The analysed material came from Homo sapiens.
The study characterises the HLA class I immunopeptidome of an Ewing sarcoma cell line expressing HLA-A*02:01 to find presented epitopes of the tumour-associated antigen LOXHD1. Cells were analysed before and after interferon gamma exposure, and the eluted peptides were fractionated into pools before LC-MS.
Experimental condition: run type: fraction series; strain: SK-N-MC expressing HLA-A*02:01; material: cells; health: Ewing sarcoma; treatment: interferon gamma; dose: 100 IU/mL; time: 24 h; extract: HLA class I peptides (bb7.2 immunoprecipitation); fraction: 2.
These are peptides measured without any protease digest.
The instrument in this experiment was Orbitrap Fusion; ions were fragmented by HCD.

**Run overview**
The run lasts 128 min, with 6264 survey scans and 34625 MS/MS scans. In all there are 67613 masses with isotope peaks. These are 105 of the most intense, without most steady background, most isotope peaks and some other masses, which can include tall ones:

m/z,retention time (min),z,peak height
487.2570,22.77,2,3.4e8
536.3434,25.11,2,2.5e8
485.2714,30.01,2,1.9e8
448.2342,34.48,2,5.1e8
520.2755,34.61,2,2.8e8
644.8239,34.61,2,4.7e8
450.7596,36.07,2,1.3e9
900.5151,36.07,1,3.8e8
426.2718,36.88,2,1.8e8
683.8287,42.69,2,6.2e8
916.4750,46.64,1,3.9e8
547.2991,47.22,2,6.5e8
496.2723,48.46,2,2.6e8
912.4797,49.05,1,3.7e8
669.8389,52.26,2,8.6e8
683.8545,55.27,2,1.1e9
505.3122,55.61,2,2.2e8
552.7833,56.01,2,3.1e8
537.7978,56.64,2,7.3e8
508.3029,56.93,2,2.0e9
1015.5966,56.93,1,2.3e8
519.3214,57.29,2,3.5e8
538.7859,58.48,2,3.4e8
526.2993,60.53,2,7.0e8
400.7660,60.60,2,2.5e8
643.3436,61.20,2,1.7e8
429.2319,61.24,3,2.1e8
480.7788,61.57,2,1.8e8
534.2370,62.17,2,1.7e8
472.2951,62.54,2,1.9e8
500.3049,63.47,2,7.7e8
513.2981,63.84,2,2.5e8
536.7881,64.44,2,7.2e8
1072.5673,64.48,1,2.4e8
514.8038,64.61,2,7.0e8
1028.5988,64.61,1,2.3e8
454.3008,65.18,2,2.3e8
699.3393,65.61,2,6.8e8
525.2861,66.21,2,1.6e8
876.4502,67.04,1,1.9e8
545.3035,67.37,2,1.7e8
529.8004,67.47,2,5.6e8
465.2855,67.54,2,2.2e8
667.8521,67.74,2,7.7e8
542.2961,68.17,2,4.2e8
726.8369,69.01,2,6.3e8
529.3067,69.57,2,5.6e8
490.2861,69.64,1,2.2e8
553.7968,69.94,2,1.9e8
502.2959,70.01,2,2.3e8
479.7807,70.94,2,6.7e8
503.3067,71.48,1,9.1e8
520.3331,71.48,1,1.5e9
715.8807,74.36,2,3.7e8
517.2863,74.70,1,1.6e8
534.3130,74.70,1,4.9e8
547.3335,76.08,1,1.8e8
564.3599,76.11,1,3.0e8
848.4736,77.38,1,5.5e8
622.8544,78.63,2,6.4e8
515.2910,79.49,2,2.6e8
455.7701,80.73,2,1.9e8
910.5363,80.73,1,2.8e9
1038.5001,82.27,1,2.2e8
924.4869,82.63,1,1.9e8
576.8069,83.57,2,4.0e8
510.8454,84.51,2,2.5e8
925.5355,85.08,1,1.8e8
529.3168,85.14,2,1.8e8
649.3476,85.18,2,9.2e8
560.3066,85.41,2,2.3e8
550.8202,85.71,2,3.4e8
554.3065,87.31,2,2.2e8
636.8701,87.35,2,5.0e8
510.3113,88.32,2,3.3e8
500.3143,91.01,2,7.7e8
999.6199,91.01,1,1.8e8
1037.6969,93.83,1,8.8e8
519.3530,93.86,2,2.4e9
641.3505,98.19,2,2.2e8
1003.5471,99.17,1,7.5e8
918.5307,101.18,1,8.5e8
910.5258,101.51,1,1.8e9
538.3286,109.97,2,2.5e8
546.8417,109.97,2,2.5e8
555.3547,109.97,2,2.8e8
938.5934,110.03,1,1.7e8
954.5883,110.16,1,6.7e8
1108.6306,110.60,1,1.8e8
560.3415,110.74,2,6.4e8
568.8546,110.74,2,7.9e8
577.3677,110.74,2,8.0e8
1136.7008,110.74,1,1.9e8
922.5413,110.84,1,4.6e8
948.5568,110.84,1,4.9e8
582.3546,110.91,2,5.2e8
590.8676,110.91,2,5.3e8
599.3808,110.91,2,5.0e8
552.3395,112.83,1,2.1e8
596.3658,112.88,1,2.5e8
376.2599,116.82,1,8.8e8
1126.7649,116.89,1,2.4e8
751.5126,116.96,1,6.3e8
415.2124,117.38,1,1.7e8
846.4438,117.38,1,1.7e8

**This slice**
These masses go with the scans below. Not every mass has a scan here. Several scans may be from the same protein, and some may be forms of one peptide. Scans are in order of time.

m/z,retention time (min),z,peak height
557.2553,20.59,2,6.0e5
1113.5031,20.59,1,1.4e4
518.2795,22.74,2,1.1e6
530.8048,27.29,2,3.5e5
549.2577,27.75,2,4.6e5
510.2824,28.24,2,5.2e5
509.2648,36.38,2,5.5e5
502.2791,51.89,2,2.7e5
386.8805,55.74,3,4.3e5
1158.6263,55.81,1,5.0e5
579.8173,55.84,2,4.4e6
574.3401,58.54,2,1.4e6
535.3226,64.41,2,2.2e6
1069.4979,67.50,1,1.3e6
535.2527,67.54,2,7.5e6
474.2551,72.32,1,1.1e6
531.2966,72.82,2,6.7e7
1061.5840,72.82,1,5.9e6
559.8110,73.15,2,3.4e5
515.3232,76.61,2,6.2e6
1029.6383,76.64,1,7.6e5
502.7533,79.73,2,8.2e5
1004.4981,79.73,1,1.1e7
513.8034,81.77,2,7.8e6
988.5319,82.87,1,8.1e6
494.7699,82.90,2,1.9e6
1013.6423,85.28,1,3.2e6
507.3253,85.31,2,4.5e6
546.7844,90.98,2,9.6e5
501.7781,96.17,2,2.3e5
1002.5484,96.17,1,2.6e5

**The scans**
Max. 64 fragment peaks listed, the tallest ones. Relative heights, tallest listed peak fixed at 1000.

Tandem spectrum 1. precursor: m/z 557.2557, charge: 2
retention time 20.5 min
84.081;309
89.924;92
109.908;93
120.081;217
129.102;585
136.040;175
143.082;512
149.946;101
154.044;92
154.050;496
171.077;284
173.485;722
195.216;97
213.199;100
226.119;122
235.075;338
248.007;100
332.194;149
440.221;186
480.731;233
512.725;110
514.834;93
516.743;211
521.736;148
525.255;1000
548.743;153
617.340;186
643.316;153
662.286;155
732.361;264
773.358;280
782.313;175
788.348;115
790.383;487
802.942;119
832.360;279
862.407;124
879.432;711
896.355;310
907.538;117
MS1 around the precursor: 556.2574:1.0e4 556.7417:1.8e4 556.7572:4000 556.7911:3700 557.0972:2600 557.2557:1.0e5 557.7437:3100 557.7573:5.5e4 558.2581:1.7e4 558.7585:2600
Peaks accounted for:
| m/z | ion |
|---|---|
| 84.081 | imm K-NH3 |
| 120.081 | imm F |
| 171.077 | b2-CH4SO |
| 235.075 | b2 |
| 332.194 | y3 |
| 440.221 | y7^2 |
| 512.725 | b8^2 |
| 525.255 | p-CH4SO^2 |
| 548.743 | p-NH3^2 |
| 617.340 | y5 |
| 732.361 | y6 |
| 782.313 | b6 |
| 832.360 | b7-CH4SO |
| 862.407 | y7-NH3 |
| 879.432 | y7 |
| 896.355 | b7 |
Putative IDs:
1) SM[Oxidation]FDRENKA	99%

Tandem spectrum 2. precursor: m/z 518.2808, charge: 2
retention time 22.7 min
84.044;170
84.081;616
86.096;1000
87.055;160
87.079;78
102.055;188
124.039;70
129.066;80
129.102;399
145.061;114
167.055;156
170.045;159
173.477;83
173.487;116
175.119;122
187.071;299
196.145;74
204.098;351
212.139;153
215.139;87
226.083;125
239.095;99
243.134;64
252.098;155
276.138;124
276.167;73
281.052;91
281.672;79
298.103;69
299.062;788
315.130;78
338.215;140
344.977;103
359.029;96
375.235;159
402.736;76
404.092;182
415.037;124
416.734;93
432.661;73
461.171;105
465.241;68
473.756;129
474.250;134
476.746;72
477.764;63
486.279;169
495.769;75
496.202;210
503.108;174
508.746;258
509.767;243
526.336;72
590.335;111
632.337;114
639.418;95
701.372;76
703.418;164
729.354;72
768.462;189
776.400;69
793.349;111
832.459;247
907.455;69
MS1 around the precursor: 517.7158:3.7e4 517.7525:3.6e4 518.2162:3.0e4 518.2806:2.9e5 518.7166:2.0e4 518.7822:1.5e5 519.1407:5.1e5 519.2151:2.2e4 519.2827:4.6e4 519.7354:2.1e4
Peaks accounted for:
| m/z | ion |
|---|---|
| 84.044 | imm E-H2O |
| 84.081 | imm K-NH3 |
| 86.096 | imm L/I |
| 87.055 | imm N |
| 102.055 | imm E |
| 187.071 | y2-NH3 |
| 204.098 | y2 |
| 212.139 | b2-CH4SO |
| 276.138 | b2 |
| 315.130 | y3-H2O |
| 416.734 | b7^2 |
| 465.241 | b8-NH3^2 |
| 473.756 | b8^2 |
| 486.279 | p-CH4SO^2 |
| 509.767 | p-NH3^2 |
| 526.336 | b5-CH4SO |
| 590.335 | b5 |
| 639.418 | b6-CH4SO |
| 703.418 | b6 |
| 768.462 | b7-CH4SO |
| 832.459 | b7 |
| 907.455 | y8 |
Putative IDs:
1) KM[Oxidation]KSVIENA	99%

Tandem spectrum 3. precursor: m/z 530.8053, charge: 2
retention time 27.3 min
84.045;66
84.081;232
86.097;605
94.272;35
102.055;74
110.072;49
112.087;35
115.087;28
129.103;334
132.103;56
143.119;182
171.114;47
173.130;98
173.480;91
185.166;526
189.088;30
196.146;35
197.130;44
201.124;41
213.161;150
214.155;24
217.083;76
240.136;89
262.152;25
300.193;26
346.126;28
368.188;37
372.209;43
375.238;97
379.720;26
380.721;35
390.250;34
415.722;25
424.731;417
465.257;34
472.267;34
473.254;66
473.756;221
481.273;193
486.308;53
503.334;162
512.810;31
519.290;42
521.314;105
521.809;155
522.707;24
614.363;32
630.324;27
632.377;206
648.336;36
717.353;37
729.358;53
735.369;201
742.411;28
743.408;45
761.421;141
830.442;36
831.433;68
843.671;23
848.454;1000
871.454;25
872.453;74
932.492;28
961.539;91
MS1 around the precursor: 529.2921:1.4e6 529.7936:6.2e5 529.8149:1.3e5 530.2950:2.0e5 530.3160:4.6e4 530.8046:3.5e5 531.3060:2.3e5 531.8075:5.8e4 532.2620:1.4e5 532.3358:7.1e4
Peaks accounted for:
| m/z | ion |
|---|---|
| 84.045 | imm E-H2O |
| 84.081 | imm K-NH3 |
| 86.097 | imm L/I |
| 102.055 | imm E |
| 112.087 | imm R-NH3 |
| 132.103 | y1 |
| 173.130 | LS-CO internal |
| 185.166 | a2 |
| 189.088 | SE-CO internal |
| 201.124 | LS internal |
| 213.161 | b2 |
| 217.083 | SE internal |
| 300.193 | b3 |
| 346.126 | SEE internal |
| 372.209 | y6-H2O^2 |
| 375.238 | y3 |
| 415.722 | y7-H2O^2 |
| 424.731 | y7^2 |
| 465.257 | b8^2 |
| 472.267 | y8-H2O^2 |
| 481.273 | y8^2 |
| 486.308 | y4-NH3 |
| 503.334 | y4 |
| 614.363 | y5-H2O |
| 632.377 | y5 |
| 743.408 | y6-H2O |
| 761.421 | y6 |
| 830.442 | y7-H2O |
| 831.433 | y7-NH3 |
| 848.454 | y7 |
| 961.539 | y8 |
Putative IDs:
1) VLSEEKSRL	99%

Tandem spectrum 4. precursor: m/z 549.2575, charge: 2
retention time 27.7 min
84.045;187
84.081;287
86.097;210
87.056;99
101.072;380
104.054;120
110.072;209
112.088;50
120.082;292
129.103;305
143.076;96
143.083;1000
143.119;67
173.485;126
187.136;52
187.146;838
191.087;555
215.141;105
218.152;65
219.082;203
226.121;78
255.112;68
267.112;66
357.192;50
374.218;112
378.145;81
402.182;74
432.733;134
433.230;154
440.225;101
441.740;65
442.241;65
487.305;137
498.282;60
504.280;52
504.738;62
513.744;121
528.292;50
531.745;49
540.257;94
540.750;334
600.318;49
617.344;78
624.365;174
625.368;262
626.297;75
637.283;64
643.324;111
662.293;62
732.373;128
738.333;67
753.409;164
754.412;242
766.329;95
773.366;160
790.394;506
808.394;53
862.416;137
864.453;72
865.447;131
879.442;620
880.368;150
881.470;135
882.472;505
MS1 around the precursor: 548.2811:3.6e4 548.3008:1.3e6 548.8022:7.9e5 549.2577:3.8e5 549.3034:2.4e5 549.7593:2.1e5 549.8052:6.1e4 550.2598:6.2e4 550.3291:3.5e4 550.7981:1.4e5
Relative to scan 1, the neutral mass is about 16.00 Da lighter. The peaks in common include that scan's y5, y6, y7 and y7^2. Moved by the same mass, divided by the ion's charge: scan 1's b2 to 219.082, b6 to 766.329, b7 to 880.368, b8^2 to 504.738.
Peaks accounted for:
| m/z | ion |
|---|---|
| 84.045 | imm E-H2O |
| 84.081 | imm K-NH3 |
| 87.056 | imm N |
| 104.054 | imm M |
| 112.088 | imm R-NH3 |
| 120.082 | imm F |
| 191.087 | a2 |
| 218.152 | y2 |
| 219.082 | b2 |
| 440.225 | y7^2 |
| 504.738 | b8^2 |
| 528.292 | RENK internal |
| 540.257 | p-H2O^2 |
| 540.750 | p-NH3^2 |
| 600.318 | y5-NH3 |
| 617.344 | y5 |
| 637.283 | b5 |
| 732.373 | y6 |
| 738.333 | a6 |
| 766.329 | b6 |
| 862.416 | y7-NH3 |
| 879.442 | y7 |
| 880.368 | b7 |
Putative IDs:
1) SMFDRENKA	99%
Further peaks fit a co-eluting peptide: TLQEHLRQA, 2+, precursor 548.30. Ions: b2 215.141, y3 374.218, y4 487.305, y5 624.365, y6 753.409, y7 881.470

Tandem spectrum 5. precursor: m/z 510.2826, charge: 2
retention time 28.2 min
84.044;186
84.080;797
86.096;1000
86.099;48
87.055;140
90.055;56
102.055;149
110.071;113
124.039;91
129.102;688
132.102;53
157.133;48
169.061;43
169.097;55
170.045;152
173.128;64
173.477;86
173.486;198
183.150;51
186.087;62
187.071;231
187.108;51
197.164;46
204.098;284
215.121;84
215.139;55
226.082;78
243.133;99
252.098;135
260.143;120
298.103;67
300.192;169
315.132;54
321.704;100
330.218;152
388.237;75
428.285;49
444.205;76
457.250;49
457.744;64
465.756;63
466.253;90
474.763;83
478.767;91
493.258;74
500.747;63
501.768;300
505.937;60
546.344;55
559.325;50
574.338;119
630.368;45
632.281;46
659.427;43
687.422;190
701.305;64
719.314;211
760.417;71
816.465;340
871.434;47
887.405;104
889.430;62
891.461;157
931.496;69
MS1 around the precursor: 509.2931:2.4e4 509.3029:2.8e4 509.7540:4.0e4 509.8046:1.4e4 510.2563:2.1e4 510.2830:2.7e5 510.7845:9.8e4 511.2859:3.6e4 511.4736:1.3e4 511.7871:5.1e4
Relative to scan 2, this peptide measures about 16.00 Da lighter. Recurring here: that scan's y2. Moved by the same mass, divided by the ion's charge: scan 2's b2 to 260.143, b5 to 574.338, b6 to 687.422, b7 to 816.465, b8^2 to 465.756.
Peaks accounted for:
| m/z | ion |
|---|---|
| 84.044 | imm E-H2O |
| 84.080 | imm K-NH3 |
| 86.096 | imm L/I |
| 87.055 | imm N |
| 90.055 | y1 |
| 102.055 | imm E |
| 186.087 | y2-H2O |
| 187.071 | y2-NH3 |
| 204.098 | y2 |
| 260.143 | b2 |
| 300.192 | SVI internal |
| 315.132 | y3-H2O |
| 388.237 | b3 |
| 428.285 | KSVI internal |
| 465.756 | b8^2 |
| 501.768 | p-NH3^2 |
| 546.344 | a5 |
| 574.338 | b5 |
| 659.427 | a6 |
| 687.422 | b6 |
| 760.417 | y7 |
| 816.465 | b7 |
| 891.461 | y8 |
Putative IDs:
1) KMKSVIENA	99%

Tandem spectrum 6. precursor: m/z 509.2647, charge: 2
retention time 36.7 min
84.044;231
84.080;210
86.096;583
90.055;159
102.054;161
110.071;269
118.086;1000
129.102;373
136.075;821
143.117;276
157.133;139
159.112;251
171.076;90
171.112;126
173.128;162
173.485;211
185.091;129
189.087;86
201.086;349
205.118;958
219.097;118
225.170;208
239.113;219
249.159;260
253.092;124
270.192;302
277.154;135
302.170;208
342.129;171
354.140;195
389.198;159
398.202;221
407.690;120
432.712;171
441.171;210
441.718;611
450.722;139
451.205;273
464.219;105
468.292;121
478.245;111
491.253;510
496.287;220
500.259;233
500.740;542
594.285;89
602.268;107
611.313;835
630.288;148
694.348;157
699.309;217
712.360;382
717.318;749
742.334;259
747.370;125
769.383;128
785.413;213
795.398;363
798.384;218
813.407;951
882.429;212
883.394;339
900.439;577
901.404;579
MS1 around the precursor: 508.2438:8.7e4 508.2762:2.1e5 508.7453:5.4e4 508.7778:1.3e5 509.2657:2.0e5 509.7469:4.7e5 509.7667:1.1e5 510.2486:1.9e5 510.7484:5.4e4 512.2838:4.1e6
Peaks accounted for:
| m/z | ion |
|---|---|
| 84.044 | imm E-H2O |
| 86.096 | imm L/I |
| 102.054 | imm E |
| 118.086 | y1 |
| 171.076 | TS-H2O internal |
| 189.087 | TS internal |
| 205.118 | y2 |
| 270.192 | b2 |
| 342.129 | PED internal |
| 389.198 | y4-H2O |
| 398.202 | b7-H2O^2 |
| 441.718 | b8-H2O^2 |
| 450.722 | b8^2 |
| 468.292 | a4 |
| 496.287 | b4 |
| 500.259 | p-H2O^2 |
| 594.285 | b5-NH3 |
| 611.313 | b5 |
| 694.348 | b6-H2O |
| 712.360 | b6 |
| 785.413 | a7 |
| 795.398 | b7-H2O |
| 813.407 | b7 |
| 882.429 | b8-H2O |
| 900.439 | b8 |
Putative IDs:
1) RLPEDTTSV	99%
Further peaks fit a co-eluting peptide: YLTHDSPSV, 2+, precursor 509.75. Ions: b2 277.154, y3 302.170, b5 630.288, b6 717.318, y7 742.334, b8 901.404

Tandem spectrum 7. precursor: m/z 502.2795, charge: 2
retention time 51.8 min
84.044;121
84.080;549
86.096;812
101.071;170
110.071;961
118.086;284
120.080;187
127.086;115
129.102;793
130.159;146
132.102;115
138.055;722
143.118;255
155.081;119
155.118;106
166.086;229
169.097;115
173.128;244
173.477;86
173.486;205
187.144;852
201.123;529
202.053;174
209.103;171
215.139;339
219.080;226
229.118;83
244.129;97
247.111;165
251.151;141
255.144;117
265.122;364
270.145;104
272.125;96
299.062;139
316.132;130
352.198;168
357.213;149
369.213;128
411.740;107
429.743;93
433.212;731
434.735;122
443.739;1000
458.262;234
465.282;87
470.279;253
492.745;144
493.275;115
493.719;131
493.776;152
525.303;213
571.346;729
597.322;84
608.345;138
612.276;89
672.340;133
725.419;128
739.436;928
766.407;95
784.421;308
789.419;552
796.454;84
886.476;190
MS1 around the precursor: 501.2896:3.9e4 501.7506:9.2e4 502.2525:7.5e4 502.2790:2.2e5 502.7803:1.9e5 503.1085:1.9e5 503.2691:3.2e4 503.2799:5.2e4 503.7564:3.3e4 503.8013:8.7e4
Peaks accounted for:
| m/z | ion |
|---|---|
| 84.080 | imm K-NH3 |
| 86.096 | imm L/I |
| 118.086 | y1 |
| 169.097 | PA internal |
| 187.144 | a2 |
| 201.123 | y2-CH4SO |
| 215.139 | b2 |
| 219.080 | AM[Oxidation] internal |
| 229.118 | DL internal |
| 244.129 | KD internal |
| 247.111 | y2-H2O |
| 265.122 | y2 |
| 316.132 | PAM[Oxidation] internal |
| 357.213 | LKD internal |
| 369.213 | y4-CH4SO |
| 433.212 | y4 |
| 434.735 | b8-H2O^2 |
| 443.739 | b8^2 |
| 458.262 | b4 |
| 470.279 | p-CH4SO^2 |
| 493.275 | p-H2O^2 |
| 571.346 | b5 |
| 597.322 | y6-CH4SO |
| 725.419 | y7-CH4SO |
| 739.436 | b7 |
| 789.419 | y7 |
| 886.476 | b8 |
Putative IDs:
1) TLKDLPAM[Oxidation]V	99%

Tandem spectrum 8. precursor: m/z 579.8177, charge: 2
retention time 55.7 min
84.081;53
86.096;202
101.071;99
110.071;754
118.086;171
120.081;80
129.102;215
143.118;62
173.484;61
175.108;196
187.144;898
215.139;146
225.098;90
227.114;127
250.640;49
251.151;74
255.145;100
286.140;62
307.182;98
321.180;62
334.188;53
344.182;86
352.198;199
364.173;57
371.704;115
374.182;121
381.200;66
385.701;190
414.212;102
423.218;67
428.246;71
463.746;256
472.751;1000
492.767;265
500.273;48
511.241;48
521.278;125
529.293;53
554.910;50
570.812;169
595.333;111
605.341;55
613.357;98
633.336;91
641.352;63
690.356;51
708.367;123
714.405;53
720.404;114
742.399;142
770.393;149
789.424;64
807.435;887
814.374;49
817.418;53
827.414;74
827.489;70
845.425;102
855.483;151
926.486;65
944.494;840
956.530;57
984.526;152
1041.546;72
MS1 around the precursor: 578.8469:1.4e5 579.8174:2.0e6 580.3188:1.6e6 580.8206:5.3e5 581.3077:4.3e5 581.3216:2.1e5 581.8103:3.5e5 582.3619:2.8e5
Peaks accounted for:
| m/z | ion |
|---|---|
| 86.096 | imm L/I |
| 110.071 | imm H |
| 118.086 | y1 |
| 120.081 | imm F |
| 175.108 | y2 |
| 187.144 | a2 |
| 215.139 | b2 |
| 225.098 | HS internal |
| 251.151 | LH internal |
| 286.140 | y3-H2O |
| 334.188 | b3-H2O |
| 352.198 | b3 |
| 371.704 | b6^2 |
| 381.200 | HSR internal |
| 428.246 | b7^2 |
| 463.746 | y8-H2O^2 |
| 472.751 | y8^2 |
| 492.767 | b8^2 |
| 521.278 | b9^2 |
| 529.293 | y9^2 |
| 570.812 | p-H2O^2 |
| 595.333 | b5 |
| 714.405 | a6 |
| 720.404 | y6 |
| 742.399 | b6 |
| 789.424 | y7-H2O |
| 807.435 | y7 |
| 827.489 | a7 |
| 855.483 | b7 |
| 926.486 | y8-H2O |
| 944.494 | y8 |
| 956.530 | a8 |
| 984.526 | b8 |
| 1041.546 | b9 |
Putative IDs:
1) TLHSRFLEGV	99%

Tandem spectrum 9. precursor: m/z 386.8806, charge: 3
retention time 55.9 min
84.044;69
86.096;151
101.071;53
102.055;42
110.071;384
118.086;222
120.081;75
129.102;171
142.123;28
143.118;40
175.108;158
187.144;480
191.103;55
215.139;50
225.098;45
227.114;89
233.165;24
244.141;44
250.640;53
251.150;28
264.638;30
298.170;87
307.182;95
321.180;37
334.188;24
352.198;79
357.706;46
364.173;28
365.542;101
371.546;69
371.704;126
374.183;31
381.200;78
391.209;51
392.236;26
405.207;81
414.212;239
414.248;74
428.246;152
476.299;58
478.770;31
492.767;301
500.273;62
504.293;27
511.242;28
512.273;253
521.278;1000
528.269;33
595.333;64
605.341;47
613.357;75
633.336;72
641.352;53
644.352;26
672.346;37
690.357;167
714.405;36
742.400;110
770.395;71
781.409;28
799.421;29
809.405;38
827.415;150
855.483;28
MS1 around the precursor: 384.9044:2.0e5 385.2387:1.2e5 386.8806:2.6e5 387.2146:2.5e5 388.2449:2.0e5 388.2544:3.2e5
The same neutral mass as scan 8, at another charge and at about the same time. Shared peaks include that scan's b6, b6^2, b7, b7^2, b8^2, b9^2, y1 and y2.
Peaks accounted for:
| m/z | ion |
|---|---|
| 84.044 | imm E-H2O |
| 86.096 | imm L/I |
| 102.055 | imm E |
| 110.071 | imm H |
| 118.086 | y1 |
| 120.081 | imm F |
| 175.108 | y2 |
| 187.144 | a2 |
| 215.139 | b2 |
| 225.098 | HS internal |
| 244.141 | SR internal |
| 251.150 | LH internal |
| 298.170 | b5^2 |
| 334.188 | b3-H2O |
| 352.198 | b3 |
| 371.704 | b6^2 |
| 381.200 | HSR internal |
| 391.209 | SRF internal |
| 428.246 | b7^2 |
| 492.767 | b8^2 |
| 504.293 | SRFL internal |
| 512.273 | b9-H2O^2 |
| 521.278 | b9^2 |
| 528.269 | HSRF internal |
| 595.333 | b5 |
| 714.405 | a6 |
| 742.400 | b6 |
| 855.483 | b7 |
Putative IDs:
1) TLHSRFLEGV	99%

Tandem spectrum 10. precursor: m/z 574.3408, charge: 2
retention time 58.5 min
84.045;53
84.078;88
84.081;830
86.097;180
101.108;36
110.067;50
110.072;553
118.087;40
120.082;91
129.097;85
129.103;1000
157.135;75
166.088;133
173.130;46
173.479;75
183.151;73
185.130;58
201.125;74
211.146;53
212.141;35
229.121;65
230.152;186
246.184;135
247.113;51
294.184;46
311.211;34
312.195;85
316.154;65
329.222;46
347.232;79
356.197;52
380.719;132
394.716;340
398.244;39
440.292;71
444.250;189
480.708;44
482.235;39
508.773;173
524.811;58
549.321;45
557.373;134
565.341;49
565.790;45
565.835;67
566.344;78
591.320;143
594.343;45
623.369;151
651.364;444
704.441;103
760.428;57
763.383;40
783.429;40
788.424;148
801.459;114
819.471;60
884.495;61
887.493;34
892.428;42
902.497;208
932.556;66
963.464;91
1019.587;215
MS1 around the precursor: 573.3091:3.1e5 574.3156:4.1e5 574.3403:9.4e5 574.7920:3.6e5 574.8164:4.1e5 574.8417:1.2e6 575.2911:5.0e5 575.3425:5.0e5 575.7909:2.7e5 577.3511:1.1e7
Peaks accounted for:
| m/z | ion |
|---|---|
| 84.081 | imm K-NH3 |
| 86.097 | imm L/I |
| 101.108 | a1 |
| 118.087 | y1 |
| 120.082 | imm F |
| 246.184 | y2 |
| 311.211 | b3-H2O |
| 312.195 | b3-NH3 |
| 316.154 | SID internal |
| 329.222 | b3 |
| 347.232 | y3 |
| 440.292 | PLTK internal |
| 444.250 | b4 |
| 557.373 | y5 |
| 565.341 | p-H2O^2 |
| 565.835 | p-NH3^2 |
| 591.320 | b5 |
| 704.441 | y6 |
| 801.459 | b7 |
| 819.471 | y7 |
| 884.495 | b8-H2O |
| 932.556 | y8 |
| 1019.587 | y9 |
Putative IDs:
1) KSIDFPLTKV	99%

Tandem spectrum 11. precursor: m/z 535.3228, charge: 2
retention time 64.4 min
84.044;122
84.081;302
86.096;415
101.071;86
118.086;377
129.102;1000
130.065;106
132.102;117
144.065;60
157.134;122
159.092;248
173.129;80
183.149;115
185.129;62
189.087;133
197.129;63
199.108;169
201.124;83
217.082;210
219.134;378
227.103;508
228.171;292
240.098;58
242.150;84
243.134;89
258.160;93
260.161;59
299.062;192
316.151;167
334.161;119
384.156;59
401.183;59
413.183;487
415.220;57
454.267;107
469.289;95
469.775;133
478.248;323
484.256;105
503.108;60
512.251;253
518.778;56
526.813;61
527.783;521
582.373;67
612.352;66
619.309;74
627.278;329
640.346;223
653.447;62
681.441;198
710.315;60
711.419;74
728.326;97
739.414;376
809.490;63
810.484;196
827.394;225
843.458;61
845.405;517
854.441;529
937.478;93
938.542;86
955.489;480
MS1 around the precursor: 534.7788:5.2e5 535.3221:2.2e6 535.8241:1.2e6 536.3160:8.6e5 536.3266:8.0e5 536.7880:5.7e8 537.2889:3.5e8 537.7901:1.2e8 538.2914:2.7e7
Peaks accounted for:
| m/z | ion |
|---|---|
| 84.044 | imm E-H2O |
| 86.096 | imm L/I |
| 101.071 | imm Q |
| 132.102 | y1 |
| 157.134 | a2 |
| 185.129 | b2 |
| 242.150 | y2-H2O |
| 243.134 | y2-NH3 |
| 260.161 | y2 |
| 469.289 | b4 |
| 469.775 | b8^2 |
| 526.813 | p-NH3^2 |
| 582.373 | b5 |
| 653.447 | a6 |
| 681.441 | b6 |
| 810.484 | b7 |
| 938.542 | b8 |
Putative IDs:
1) ALQRLVEQL	90%

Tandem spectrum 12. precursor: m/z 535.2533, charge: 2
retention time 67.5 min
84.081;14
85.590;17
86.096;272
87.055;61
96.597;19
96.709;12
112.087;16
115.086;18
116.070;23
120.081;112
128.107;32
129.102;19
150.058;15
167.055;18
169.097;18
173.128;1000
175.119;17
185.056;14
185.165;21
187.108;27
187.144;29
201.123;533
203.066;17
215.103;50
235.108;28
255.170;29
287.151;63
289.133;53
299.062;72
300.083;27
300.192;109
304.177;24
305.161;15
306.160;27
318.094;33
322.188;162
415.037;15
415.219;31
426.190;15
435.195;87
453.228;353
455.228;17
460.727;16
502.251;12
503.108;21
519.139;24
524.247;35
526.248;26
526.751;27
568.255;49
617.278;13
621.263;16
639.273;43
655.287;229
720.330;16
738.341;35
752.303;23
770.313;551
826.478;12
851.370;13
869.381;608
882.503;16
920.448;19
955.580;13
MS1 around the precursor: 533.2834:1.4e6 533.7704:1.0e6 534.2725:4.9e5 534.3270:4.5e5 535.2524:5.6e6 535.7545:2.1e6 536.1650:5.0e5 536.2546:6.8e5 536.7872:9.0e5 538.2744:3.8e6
Peaks accounted for:
| m/z | ion |
|---|---|
| 86.096 | imm L/I |
| 112.087 | imm R-NH3 |
| 120.081 | imm F |
| 150.058 | y1 |
| 173.128 | a2 |
| 185.056 | DS-H2O internal |
| 187.108 | VD-CO internal |
| 201.123 | b2 |
| 203.066 | DS internal |
| 215.103 | VD internal |
| 289.133 | y2-NH3 |
| 300.083 | DSD-H2O internal |
| 300.192 | b3 |
| 304.177 | FR internal |
| 306.160 | y2 |
| 318.094 | DSD internal |
| 415.219 | b4 |
| 426.190 | y7-H2O^2 |
| 435.195 | y7^2 |
| 453.228 | y3 |
| 460.727 | b8^2 |
| 502.251 | b5 |
| 526.248 | p-H2O^2 |
| 526.751 | p-H2O^2+i |
| 568.255 | y4 |
| 617.278 | b6 |
| 655.287 | y5 |
| 752.303 | y6-H2O |
| 770.313 | y6 |
| 851.370 | y7-H2O |
| 869.381 | y7 |
| 920.448 | b8 |
Putative IDs:
1) SLVDSDFRM	99%

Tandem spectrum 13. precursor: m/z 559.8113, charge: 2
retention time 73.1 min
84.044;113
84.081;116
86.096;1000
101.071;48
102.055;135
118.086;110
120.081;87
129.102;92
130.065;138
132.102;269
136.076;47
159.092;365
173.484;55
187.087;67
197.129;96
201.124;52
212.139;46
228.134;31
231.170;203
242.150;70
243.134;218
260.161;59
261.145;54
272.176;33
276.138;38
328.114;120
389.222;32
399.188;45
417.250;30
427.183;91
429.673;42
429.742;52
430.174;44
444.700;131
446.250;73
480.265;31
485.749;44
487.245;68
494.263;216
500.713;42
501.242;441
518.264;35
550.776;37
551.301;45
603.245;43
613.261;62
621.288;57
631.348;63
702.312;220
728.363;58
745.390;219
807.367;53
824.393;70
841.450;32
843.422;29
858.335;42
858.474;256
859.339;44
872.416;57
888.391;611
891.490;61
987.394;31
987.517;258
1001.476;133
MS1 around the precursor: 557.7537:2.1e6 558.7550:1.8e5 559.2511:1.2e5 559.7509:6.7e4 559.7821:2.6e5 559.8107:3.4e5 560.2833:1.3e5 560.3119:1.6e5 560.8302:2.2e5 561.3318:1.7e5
Peaks accounted for:
| m/z | ion |
|---|---|
| 84.044 | imm E-H2O |
| 84.081 | imm K-NH3 |
| 86.096 | imm L/I |
| 102.055 | imm E |
| 132.102 | y1 |
| 228.134 | LN internal |
| 243.134 | y2-H2O |
| 261.145 | y2 |
| 389.222 | b3 |
| 429.742 | b7^2 |
| 485.749 | b8-NH3^2 |
| 494.263 | b8^2 |
| 501.242 | b4-NH3 |
| 518.264 | b4 |
| 551.301 | p-NH3^2 |
| 631.348 | b5 |
| 728.363 | b6-NH3 |
| 745.390 | b6 |
| 841.450 | b7-NH3 |
| 858.474 | b7 |
| 987.517 | b8 |
Putative IDs:
1) KLM[Oxidation]ELNLEI	99%

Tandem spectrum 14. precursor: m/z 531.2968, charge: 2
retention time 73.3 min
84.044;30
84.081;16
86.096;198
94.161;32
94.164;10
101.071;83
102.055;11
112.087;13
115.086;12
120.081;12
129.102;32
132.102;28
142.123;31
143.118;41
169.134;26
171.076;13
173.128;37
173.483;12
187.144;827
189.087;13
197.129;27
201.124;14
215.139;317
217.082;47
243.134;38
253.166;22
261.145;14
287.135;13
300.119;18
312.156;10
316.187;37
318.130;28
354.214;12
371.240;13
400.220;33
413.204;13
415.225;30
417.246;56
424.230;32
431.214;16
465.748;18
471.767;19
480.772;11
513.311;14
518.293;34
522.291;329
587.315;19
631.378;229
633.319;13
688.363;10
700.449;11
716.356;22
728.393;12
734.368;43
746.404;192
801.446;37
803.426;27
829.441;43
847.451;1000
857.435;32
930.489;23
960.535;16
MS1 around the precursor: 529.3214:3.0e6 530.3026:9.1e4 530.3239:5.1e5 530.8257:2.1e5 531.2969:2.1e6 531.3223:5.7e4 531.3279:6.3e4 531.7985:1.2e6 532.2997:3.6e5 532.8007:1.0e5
Peaks accounted for:
| m/z | ion |
|---|---|
| 84.044 | imm E-H2O |
| 86.096 | imm L/I |
| 102.055 | imm E |
| 112.087 | imm R-NH3 |
| 132.102 | y1 |
| 187.144 | a2 |
| 189.087 | TD-CO internal |
| 197.129 | b2-H2O |
| 215.139 | b2 |
| 217.082 | TD internal |
| 243.134 | y2-H2O |
| 261.145 | y2 |
| 300.119 | TDT-H2O internal |
| 316.187 | b3 |
| 318.130 | TDT internal |
| 371.240 | TLR internal |
| 400.220 | y3-NH3 |
| 413.204 | b4-H2O |
| 415.225 | y7-H2O^2 |
| 417.246 | y3 |
| 424.230 | y7^2 |
| 431.214 | b4 |
| 465.748 | b8^2 |
| 471.767 | y8-H2O^2 |
| 480.772 | y8^2 |
| 522.291 | p-H2O^2 |
| 631.378 | y5 |
| 728.393 | y6-H2O |
| 746.404 | y6 |
| 801.446 | b7 |
| 829.441 | y7-H2O |
| 847.451 | y7 |
| 930.489 | b8 |
| 960.535 | y8 |
Putative IDs:
1) TLTDTLREL	99%

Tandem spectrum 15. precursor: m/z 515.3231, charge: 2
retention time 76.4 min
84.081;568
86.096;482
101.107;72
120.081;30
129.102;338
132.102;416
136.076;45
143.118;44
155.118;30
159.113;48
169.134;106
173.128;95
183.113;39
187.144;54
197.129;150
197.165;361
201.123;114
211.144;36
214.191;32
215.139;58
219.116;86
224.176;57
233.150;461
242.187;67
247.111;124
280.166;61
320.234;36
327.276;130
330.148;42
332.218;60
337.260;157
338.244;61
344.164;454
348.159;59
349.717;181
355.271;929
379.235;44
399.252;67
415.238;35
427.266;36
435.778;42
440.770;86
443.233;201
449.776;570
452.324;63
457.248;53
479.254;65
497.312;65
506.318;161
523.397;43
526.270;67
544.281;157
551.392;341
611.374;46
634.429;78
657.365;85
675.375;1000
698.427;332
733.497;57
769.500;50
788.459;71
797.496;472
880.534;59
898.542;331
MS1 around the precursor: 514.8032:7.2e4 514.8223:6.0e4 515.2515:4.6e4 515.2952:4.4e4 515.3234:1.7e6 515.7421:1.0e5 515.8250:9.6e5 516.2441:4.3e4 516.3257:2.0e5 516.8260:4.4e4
Peaks accounted for:
| m/z | ion |
|---|---|
| 84.081 | imm K-NH3 |
| 86.096 | imm L/I |
| 101.107 | a1 |
| 132.102 | y1 |
| 169.134 | PV-CO internal |
| 173.128 | VT-CO internal |
| 183.113 | VT-H2O internal |
| 197.129 | PV internal |
| 201.123 | VT internal |
| 211.144 | LP internal |
| 214.191 | a2 |
| 215.139 | y2-H2O |
| 219.116 | VM[Oxidation]-CO internal |
| 224.176 | b2-H2O |
| 233.150 | y2 |
| 242.187 | b2 |
| 247.111 | VM[Oxidation] internal |
| 327.276 | a3 |
| 330.148 | M[Oxidation]VT-H2O internal |
| 332.218 | y3 |
| 337.260 | b3-H2O |
| 338.244 | b3-NH3 |
| 344.164 | PVM[Oxidation] internal |
| 348.159 | M[Oxidation]VT internal |
| 349.717 | b6^2 |
| 355.271 | b3 |
| 399.252 | b7^2 |
| 440.770 | b8-H2O^2 |
| 443.233 | PVM[Oxidation]V internal |
| 449.776 | b8^2 |
| 452.324 | b4 |
| 457.248 | LPVM[Oxidation] internal |
| 479.254 | y4 |
| 506.318 | p-H2O^2 |
| 523.397 | a5 |
| 544.281 | PVM[Oxidation]VT internal |
| 551.392 | b5 |
| 611.374 | y6-CH4SO |
| 634.429 | b6-CH4SO |
| 657.365 | y6-H2O |
| 675.375 | y6 |
| 698.427 | b6 |
| 733.497 | b7-CH4SO |
| 769.500 | a7 |
| 788.459 | y7 |
| 797.496 | b7 |
| 880.534 | b8-H2O |
| 898.542 | b8 |
Putative IDs:
1) KILPVM[Oxidation]VTL	99%

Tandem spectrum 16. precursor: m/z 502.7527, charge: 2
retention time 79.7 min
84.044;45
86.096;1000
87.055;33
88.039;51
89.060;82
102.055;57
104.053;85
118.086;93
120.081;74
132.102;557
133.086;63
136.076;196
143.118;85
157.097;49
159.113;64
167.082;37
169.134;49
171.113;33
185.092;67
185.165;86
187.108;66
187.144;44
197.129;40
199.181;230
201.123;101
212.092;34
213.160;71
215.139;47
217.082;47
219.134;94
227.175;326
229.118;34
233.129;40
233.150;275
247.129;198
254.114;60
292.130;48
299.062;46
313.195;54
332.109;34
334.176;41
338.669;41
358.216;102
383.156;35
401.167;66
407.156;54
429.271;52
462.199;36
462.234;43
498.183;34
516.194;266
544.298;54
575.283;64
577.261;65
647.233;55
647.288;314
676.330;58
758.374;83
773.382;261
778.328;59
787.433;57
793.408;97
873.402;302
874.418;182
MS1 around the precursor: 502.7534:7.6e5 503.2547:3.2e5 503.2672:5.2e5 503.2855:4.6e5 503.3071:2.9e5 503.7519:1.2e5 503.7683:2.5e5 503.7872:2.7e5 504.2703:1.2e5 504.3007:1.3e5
Peaks accounted for:
| m/z | ion |
|---|---|
| 84.044 | imm E-H2O |
| 86.096 | imm L/I |
| 88.039 | imm D |
| 102.055 | imm E |
| 104.053 | imm M |
| 132.102 | y1 |
| 157.097 | PS-CO internal |
| 167.082 | PS-H2O internal |
| 185.092 | PS internal |
| 199.181 | a2 |
| 217.082 | SE internal |
| 227.175 | b2 |
| 229.118 | y2-H2O |
| 247.129 | y2 |
| 332.109 | SED internal |
| 358.216 | b3 |
| 401.167 | PSSE internal |
| 516.194 | PSSED internal |
| 647.288 | y6 |
| 758.374 | b7 |
| 778.328 | y7 |
| 873.402 | b8 |
Putative IDs:
1) LLMPSSEDL	99%
Further peaks fit a co-eluting peptide: GLYQDPVTL, 2+, precursor 503.27. Ions: b2 171.113, y2 233.150, b3 334.176, y4 429.271, b4 462.234, y5 544.298, b5 577.261, b7 773.382

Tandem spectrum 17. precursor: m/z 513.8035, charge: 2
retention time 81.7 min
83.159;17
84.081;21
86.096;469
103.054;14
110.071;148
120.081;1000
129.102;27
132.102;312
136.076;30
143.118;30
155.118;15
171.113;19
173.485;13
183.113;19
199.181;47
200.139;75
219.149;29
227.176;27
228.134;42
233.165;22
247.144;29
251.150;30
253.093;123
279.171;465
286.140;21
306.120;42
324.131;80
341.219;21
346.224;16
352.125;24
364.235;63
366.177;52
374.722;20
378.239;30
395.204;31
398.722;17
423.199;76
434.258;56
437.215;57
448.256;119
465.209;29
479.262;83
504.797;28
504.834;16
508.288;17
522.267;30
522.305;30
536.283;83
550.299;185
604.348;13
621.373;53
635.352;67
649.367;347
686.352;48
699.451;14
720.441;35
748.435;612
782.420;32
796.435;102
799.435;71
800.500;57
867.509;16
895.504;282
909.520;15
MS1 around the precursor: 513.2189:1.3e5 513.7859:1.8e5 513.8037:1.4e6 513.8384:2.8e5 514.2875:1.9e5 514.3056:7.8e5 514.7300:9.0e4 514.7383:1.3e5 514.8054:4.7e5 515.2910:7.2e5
Peaks accounted for:
| m/z | ion |
|---|---|
| 86.096 | imm L/I |
| 110.071 | imm H |
| 120.081 | imm F |
| 132.102 | y1 |
| 143.118 | AV-CO internal |
| 171.113 | AV internal |
| 199.181 | a2 |
| 219.149 | VF-CO internal |
| 227.176 | b2 |
| 247.144 | VF internal |
| 251.150 | LH internal |
| 253.093 | HD internal |
| 279.171 | y2 |
| 286.140 | DAV internal |
| 324.131 | HDA internal |
| 346.224 | b3-H2O |
| 364.235 | b3 |
| 366.177 | LHD internal |
| 374.722 | b7^2 |
| 378.239 | y3 |
| 423.199 | HDAV internal |
| 437.215 | LHDA internal |
| 448.256 | b8^2 |
| 479.262 | b4 |
| 504.797 | p-H2O^2 |
| 522.305 | a5 |
| 550.299 | b5 |
| 621.373 | a6 |
| 649.367 | b6 |
| 720.441 | a7 |
| 748.435 | b7 |
| 782.420 | y7-H2O |
| 867.509 | a8 |
| 895.504 | b8 |
Putative IDs:
1) ILHDAVVFL	99%

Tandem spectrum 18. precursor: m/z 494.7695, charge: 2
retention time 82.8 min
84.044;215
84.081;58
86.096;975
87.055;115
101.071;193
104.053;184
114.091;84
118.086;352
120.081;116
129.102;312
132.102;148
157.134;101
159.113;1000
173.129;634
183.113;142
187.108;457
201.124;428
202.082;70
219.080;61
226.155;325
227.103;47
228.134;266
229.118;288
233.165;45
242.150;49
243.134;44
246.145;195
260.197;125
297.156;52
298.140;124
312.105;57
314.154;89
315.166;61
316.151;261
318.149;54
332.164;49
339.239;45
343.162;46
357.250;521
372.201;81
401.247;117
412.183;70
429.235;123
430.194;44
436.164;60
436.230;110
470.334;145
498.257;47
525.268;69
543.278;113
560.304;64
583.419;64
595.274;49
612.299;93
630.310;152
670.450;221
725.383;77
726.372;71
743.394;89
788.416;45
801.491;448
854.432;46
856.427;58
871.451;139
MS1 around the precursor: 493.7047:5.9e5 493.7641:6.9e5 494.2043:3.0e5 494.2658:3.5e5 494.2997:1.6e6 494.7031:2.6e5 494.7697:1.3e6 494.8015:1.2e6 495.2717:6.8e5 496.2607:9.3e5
Peaks accounted for:
| m/z | ion |
|---|---|
| 84.044 | imm Q-NH3 |
| 86.096 | imm L/I |
| 87.055 | imm N |
| 101.071 | imm Q |
| 118.086 | y1 |
| 173.129 | a2 |
| 183.113 | b2-H2O |
| 201.124 | b2 |
| 202.082 | NS internal |
| 228.134 | y2-H2O |
| 229.118 | y2-NH3 |
| 242.150 | LQ internal |
| 246.145 | y2 |
| 297.156 | INS-H2O internal |
| 298.140 | b3-H2O |
| 315.166 | INS internal |
| 316.151 | b3 |
| 343.162 | DIN internal |
| 429.235 | b4 |
| 430.194 | DINS internal |
| 525.268 | b5-H2O |
| 543.278 | b5 |
| 560.304 | y5 |
| 612.299 | b6-H2O |
| 630.310 | b6 |
| 725.383 | b7-H2O |
| 726.372 | b7-NH3 |
| 743.394 | b7 |
| 788.416 | y7 |
| 854.432 | b8-NH3 |
| 871.451 | b8 |
Putative IDs:
1) SLDINSLQV	99%
Further peaks fit a co-eluting peptide: SVMSILPKI, 2+, precursor 494.30. Ions: y1 132.102, b2 187.108, y2 260.197, b3 318.149, y3 357.250, y4 470.334, y5 583.419, y6 670.450, y7 801.491

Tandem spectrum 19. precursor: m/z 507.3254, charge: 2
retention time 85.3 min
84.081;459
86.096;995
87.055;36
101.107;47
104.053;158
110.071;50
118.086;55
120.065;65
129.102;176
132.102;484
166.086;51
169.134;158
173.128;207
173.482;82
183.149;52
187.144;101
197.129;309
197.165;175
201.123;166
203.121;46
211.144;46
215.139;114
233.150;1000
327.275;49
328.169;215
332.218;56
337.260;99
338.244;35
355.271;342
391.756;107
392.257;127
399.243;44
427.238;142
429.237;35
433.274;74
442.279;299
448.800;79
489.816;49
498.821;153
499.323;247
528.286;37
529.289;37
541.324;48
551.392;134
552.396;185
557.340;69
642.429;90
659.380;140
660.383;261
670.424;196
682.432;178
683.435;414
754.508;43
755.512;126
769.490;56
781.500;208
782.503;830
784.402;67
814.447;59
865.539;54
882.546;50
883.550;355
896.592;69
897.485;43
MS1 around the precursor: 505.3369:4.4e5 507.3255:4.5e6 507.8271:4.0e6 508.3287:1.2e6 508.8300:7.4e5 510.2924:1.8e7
Against scan 15, the neutral mass is about 16.00 Da lighter. The peaks in common include that scan's b3, b5, y1, y2 and y3. Moved by the same mass: that scan's b6 to 682.432, b7 to 781.500, b8 to 882.546, y6 to 659.380.
Peaks accounted for:
| m/z | ion |
|---|---|
| 84.081 | imm K-NH3 |
| 86.096 | imm L/I |
| 101.107 | a1 |
| 104.053 | imm M |
| 132.102 | y1 |
| 215.139 | y2-H2O |
| 233.150 | y2 |
| 327.275 | a3 |
| 328.169 | PVM internal |
| 332.218 | y3 |
| 337.260 | b3-H2O |
| 338.244 | b3-NH3 |
| 355.271 | b3 |
| 427.238 | PVMV internal |
| 528.286 | PVMVT internal |
| 551.392 | b5 |
| 659.380 | y6 |
| 682.432 | b6 |
| 781.500 | b7 |
| 882.546 | b8 |
Putative IDs:
1) KILPVMVTL	99%

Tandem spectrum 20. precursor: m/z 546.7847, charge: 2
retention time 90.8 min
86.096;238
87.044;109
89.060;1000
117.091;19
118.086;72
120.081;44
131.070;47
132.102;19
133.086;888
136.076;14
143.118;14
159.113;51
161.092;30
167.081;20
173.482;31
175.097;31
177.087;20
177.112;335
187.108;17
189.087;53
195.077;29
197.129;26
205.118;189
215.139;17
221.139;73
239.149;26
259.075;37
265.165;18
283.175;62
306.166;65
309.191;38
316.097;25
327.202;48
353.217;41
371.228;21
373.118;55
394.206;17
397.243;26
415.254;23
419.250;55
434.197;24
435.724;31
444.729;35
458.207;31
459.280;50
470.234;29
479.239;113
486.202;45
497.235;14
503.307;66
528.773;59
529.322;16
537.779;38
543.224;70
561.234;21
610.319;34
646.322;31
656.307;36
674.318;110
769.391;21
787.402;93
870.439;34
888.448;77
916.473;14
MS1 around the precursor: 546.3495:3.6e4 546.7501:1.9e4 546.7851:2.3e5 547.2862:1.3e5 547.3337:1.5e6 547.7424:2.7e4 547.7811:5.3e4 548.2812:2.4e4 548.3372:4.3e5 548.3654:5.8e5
Peaks accounted for:
| m/z | ion |
|---|---|
| 86.096 | imm L/I |
| 118.086 | y1 |
| 187.108 | y2-H2O |
| 205.118 | y2 |
| 259.075 | b2-H2O |
| 306.166 | y3 |
| 316.097 | b3-H2O |
| 373.118 | b4-H2O |
| 415.254 | ILTS internal |
| 419.250 | y4 |
| 486.202 | b5-H2O |
| 497.235 | b6-CH4SO |
| 537.779 | p-H2O^2 |
| 543.224 | b6-H2O |
| 561.234 | b6 |
| 610.319 | b7-CH4SO |
| 646.322 | a7 |
| 656.307 | b7-H2O |
| 674.318 | b7 |
| 769.391 | b8-H2O |
| 787.402 | b8 |
| 870.439 | b9-H2O |
| 888.448 | b9 |
Putative IDs:
1) EM[Oxidation]GGLGILTSV	99%

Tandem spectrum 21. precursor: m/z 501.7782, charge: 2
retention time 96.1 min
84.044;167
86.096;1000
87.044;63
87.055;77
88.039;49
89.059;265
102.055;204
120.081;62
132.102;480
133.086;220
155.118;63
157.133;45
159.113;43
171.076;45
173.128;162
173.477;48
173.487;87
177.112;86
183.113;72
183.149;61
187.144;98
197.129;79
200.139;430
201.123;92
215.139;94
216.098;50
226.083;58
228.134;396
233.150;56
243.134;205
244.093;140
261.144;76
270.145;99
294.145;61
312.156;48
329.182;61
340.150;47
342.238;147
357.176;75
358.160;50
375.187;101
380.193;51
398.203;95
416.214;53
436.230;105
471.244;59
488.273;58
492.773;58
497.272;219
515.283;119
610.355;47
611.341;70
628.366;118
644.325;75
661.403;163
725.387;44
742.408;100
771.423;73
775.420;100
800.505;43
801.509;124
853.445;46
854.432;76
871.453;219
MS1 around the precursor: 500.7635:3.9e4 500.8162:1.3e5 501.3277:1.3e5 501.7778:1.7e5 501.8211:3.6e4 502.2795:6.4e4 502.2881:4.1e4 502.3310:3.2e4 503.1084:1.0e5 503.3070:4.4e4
Peaks accounted for:
| m/z | ion |
|---|---|
| 84.044 | imm E-H2O |
| 86.096 | imm L/I |
| 87.055 | a1 |
| 102.055 | imm E |
| 132.102 | y1 |
| 187.144 | LT-CO internal |
| 197.129 | LT-H2O internal |
| 200.139 | a2 |
| 215.139 | LT internal |
| 216.098 | NE-CO internal |
| 226.083 | NE-H2O internal |
| 228.134 | b2 |
| 243.134 | y2-H2O |
| 244.093 | NE internal |
| 261.144 | y2 |
| 312.156 | b3-NH3 |
| 329.182 | b3 |
| 357.176 | y3-H2O |
| 358.160 | y3-NH3 |
| 375.187 | y3 |
| 398.203 | b4-H2O |
| 416.214 | b4 |
| 471.244 | y4-NH3 |
| 488.273 | y4 |
| 492.773 | p-H2O^2 |
| 497.272 | b5-H2O |
| 515.283 | b5 |
| 610.355 | b6-H2O |
| 611.341 | b6-NH3 |
| 628.366 | b6 |
| 725.387 | b7-NH3 |
| 742.408 | b7 |
| 775.420 | y7 |
| 853.445 | b8-H2O |
| 854.432 | b8-NH3 |
| 871.453 | b8 |
Putative IDs:
1) NLTSVLNEL	99%

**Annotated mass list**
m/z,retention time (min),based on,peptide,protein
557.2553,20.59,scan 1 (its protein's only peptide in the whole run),SM[Oxidation]FDRENKA,PDCD6 (rests on one peptide)
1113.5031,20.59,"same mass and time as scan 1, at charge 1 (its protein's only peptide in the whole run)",SM[Oxidation]FDRENKA,PDCD6 (rests on one peptide)
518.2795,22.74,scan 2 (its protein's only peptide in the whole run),KM[Oxidation]KSVIENA,IMMT (rests on one peptide)
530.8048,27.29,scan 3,VLSEEKSRL,OGFOD1
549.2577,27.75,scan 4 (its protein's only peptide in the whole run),SMFDRENKA,PDCD6 (rests on one peptide)
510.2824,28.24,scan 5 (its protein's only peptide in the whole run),KMKSVIENA,IMMT (rests on one peptide)
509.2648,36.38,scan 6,RLPEDTTSV,FRYL
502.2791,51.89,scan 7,TLKDLPAM[Oxidation]V,LTN1
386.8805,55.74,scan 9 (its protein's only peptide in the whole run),TLHSRFLEGV,RPLP0 (or a close relative) (rests on one peptide)
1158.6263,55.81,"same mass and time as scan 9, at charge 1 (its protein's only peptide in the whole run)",TLHSRFLEGV,RPLP0 (or a close relative) (rests on one peptide)
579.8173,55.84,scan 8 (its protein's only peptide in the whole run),TLHSRFLEGV,RPLP0 (or a close relative) (rests on one peptide)
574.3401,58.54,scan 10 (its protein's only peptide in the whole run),KSIDFPLTKV,ZMPSTE24 (rests on one peptide)
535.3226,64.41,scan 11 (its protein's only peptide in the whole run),ALQRLVEQL,GNG10 (rests on one peptide)
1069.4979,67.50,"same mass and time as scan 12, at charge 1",SLVDSDFRM,LTN1
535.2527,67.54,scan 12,SLVDSDFRM,LTN1
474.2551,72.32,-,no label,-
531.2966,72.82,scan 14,TLTDTLREL,DDX49
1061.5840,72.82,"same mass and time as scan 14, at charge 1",TLTDTLREL,DDX49
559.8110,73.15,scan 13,KLM[Oxidation]ELNLEI,FRYL
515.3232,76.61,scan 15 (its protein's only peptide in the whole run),KILPVM[Oxidation]VTL,SLC15A3 (rests on one peptide)
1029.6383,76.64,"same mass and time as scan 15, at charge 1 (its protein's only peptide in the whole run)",KILPVM[Oxidation]VTL,SLC15A3 (rests on one peptide)
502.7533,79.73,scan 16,LLMPSSEDL,LTN1
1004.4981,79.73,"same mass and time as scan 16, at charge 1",LLMPSSEDL,LTN1
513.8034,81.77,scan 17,ILHDAVVFL,KMT2A
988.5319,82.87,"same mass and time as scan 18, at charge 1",SLDINSLQV,LTN1
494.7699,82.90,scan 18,SLDINSLQV,LTN1
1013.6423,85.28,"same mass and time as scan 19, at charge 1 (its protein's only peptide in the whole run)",KILPVMVTL,SLC15A3 (rests on one peptide)
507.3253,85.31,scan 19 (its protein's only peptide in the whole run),KILPVMVTL,SLC15A3 (rests on one peptide)
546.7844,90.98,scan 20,EM[Oxidation]GGLGILTSV,KMT2A
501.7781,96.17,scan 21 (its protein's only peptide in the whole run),NLTSVLNEL,OLFM1 (rests on one peptide)
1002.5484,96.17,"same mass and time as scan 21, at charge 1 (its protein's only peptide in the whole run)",NLTSVLNEL,OLFM1 (rests on one peptide)

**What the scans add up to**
- Scans 6 and 13: 2 peptides of Protein furry homolog-like (FRYL, O94915). These scans cover residues 2560-2568 and 2978-2986 of its 3013 residues.
- Scans 7, 12, 16 and 18: 4 peptides of E3 ubiquitin-protein ligase listerin (LTN1, O94822). These scans cover residues 59-67, 838-846, 911-919 and 1571-1579 of its 1766 residues.
- Scans 17 and 20: 2 peptides of Histone-lysine N-methyltransferase 2A (KMT2A, Q03164). These scans cover residues 1416-1426 and 3722-3730 of its 3969 residues.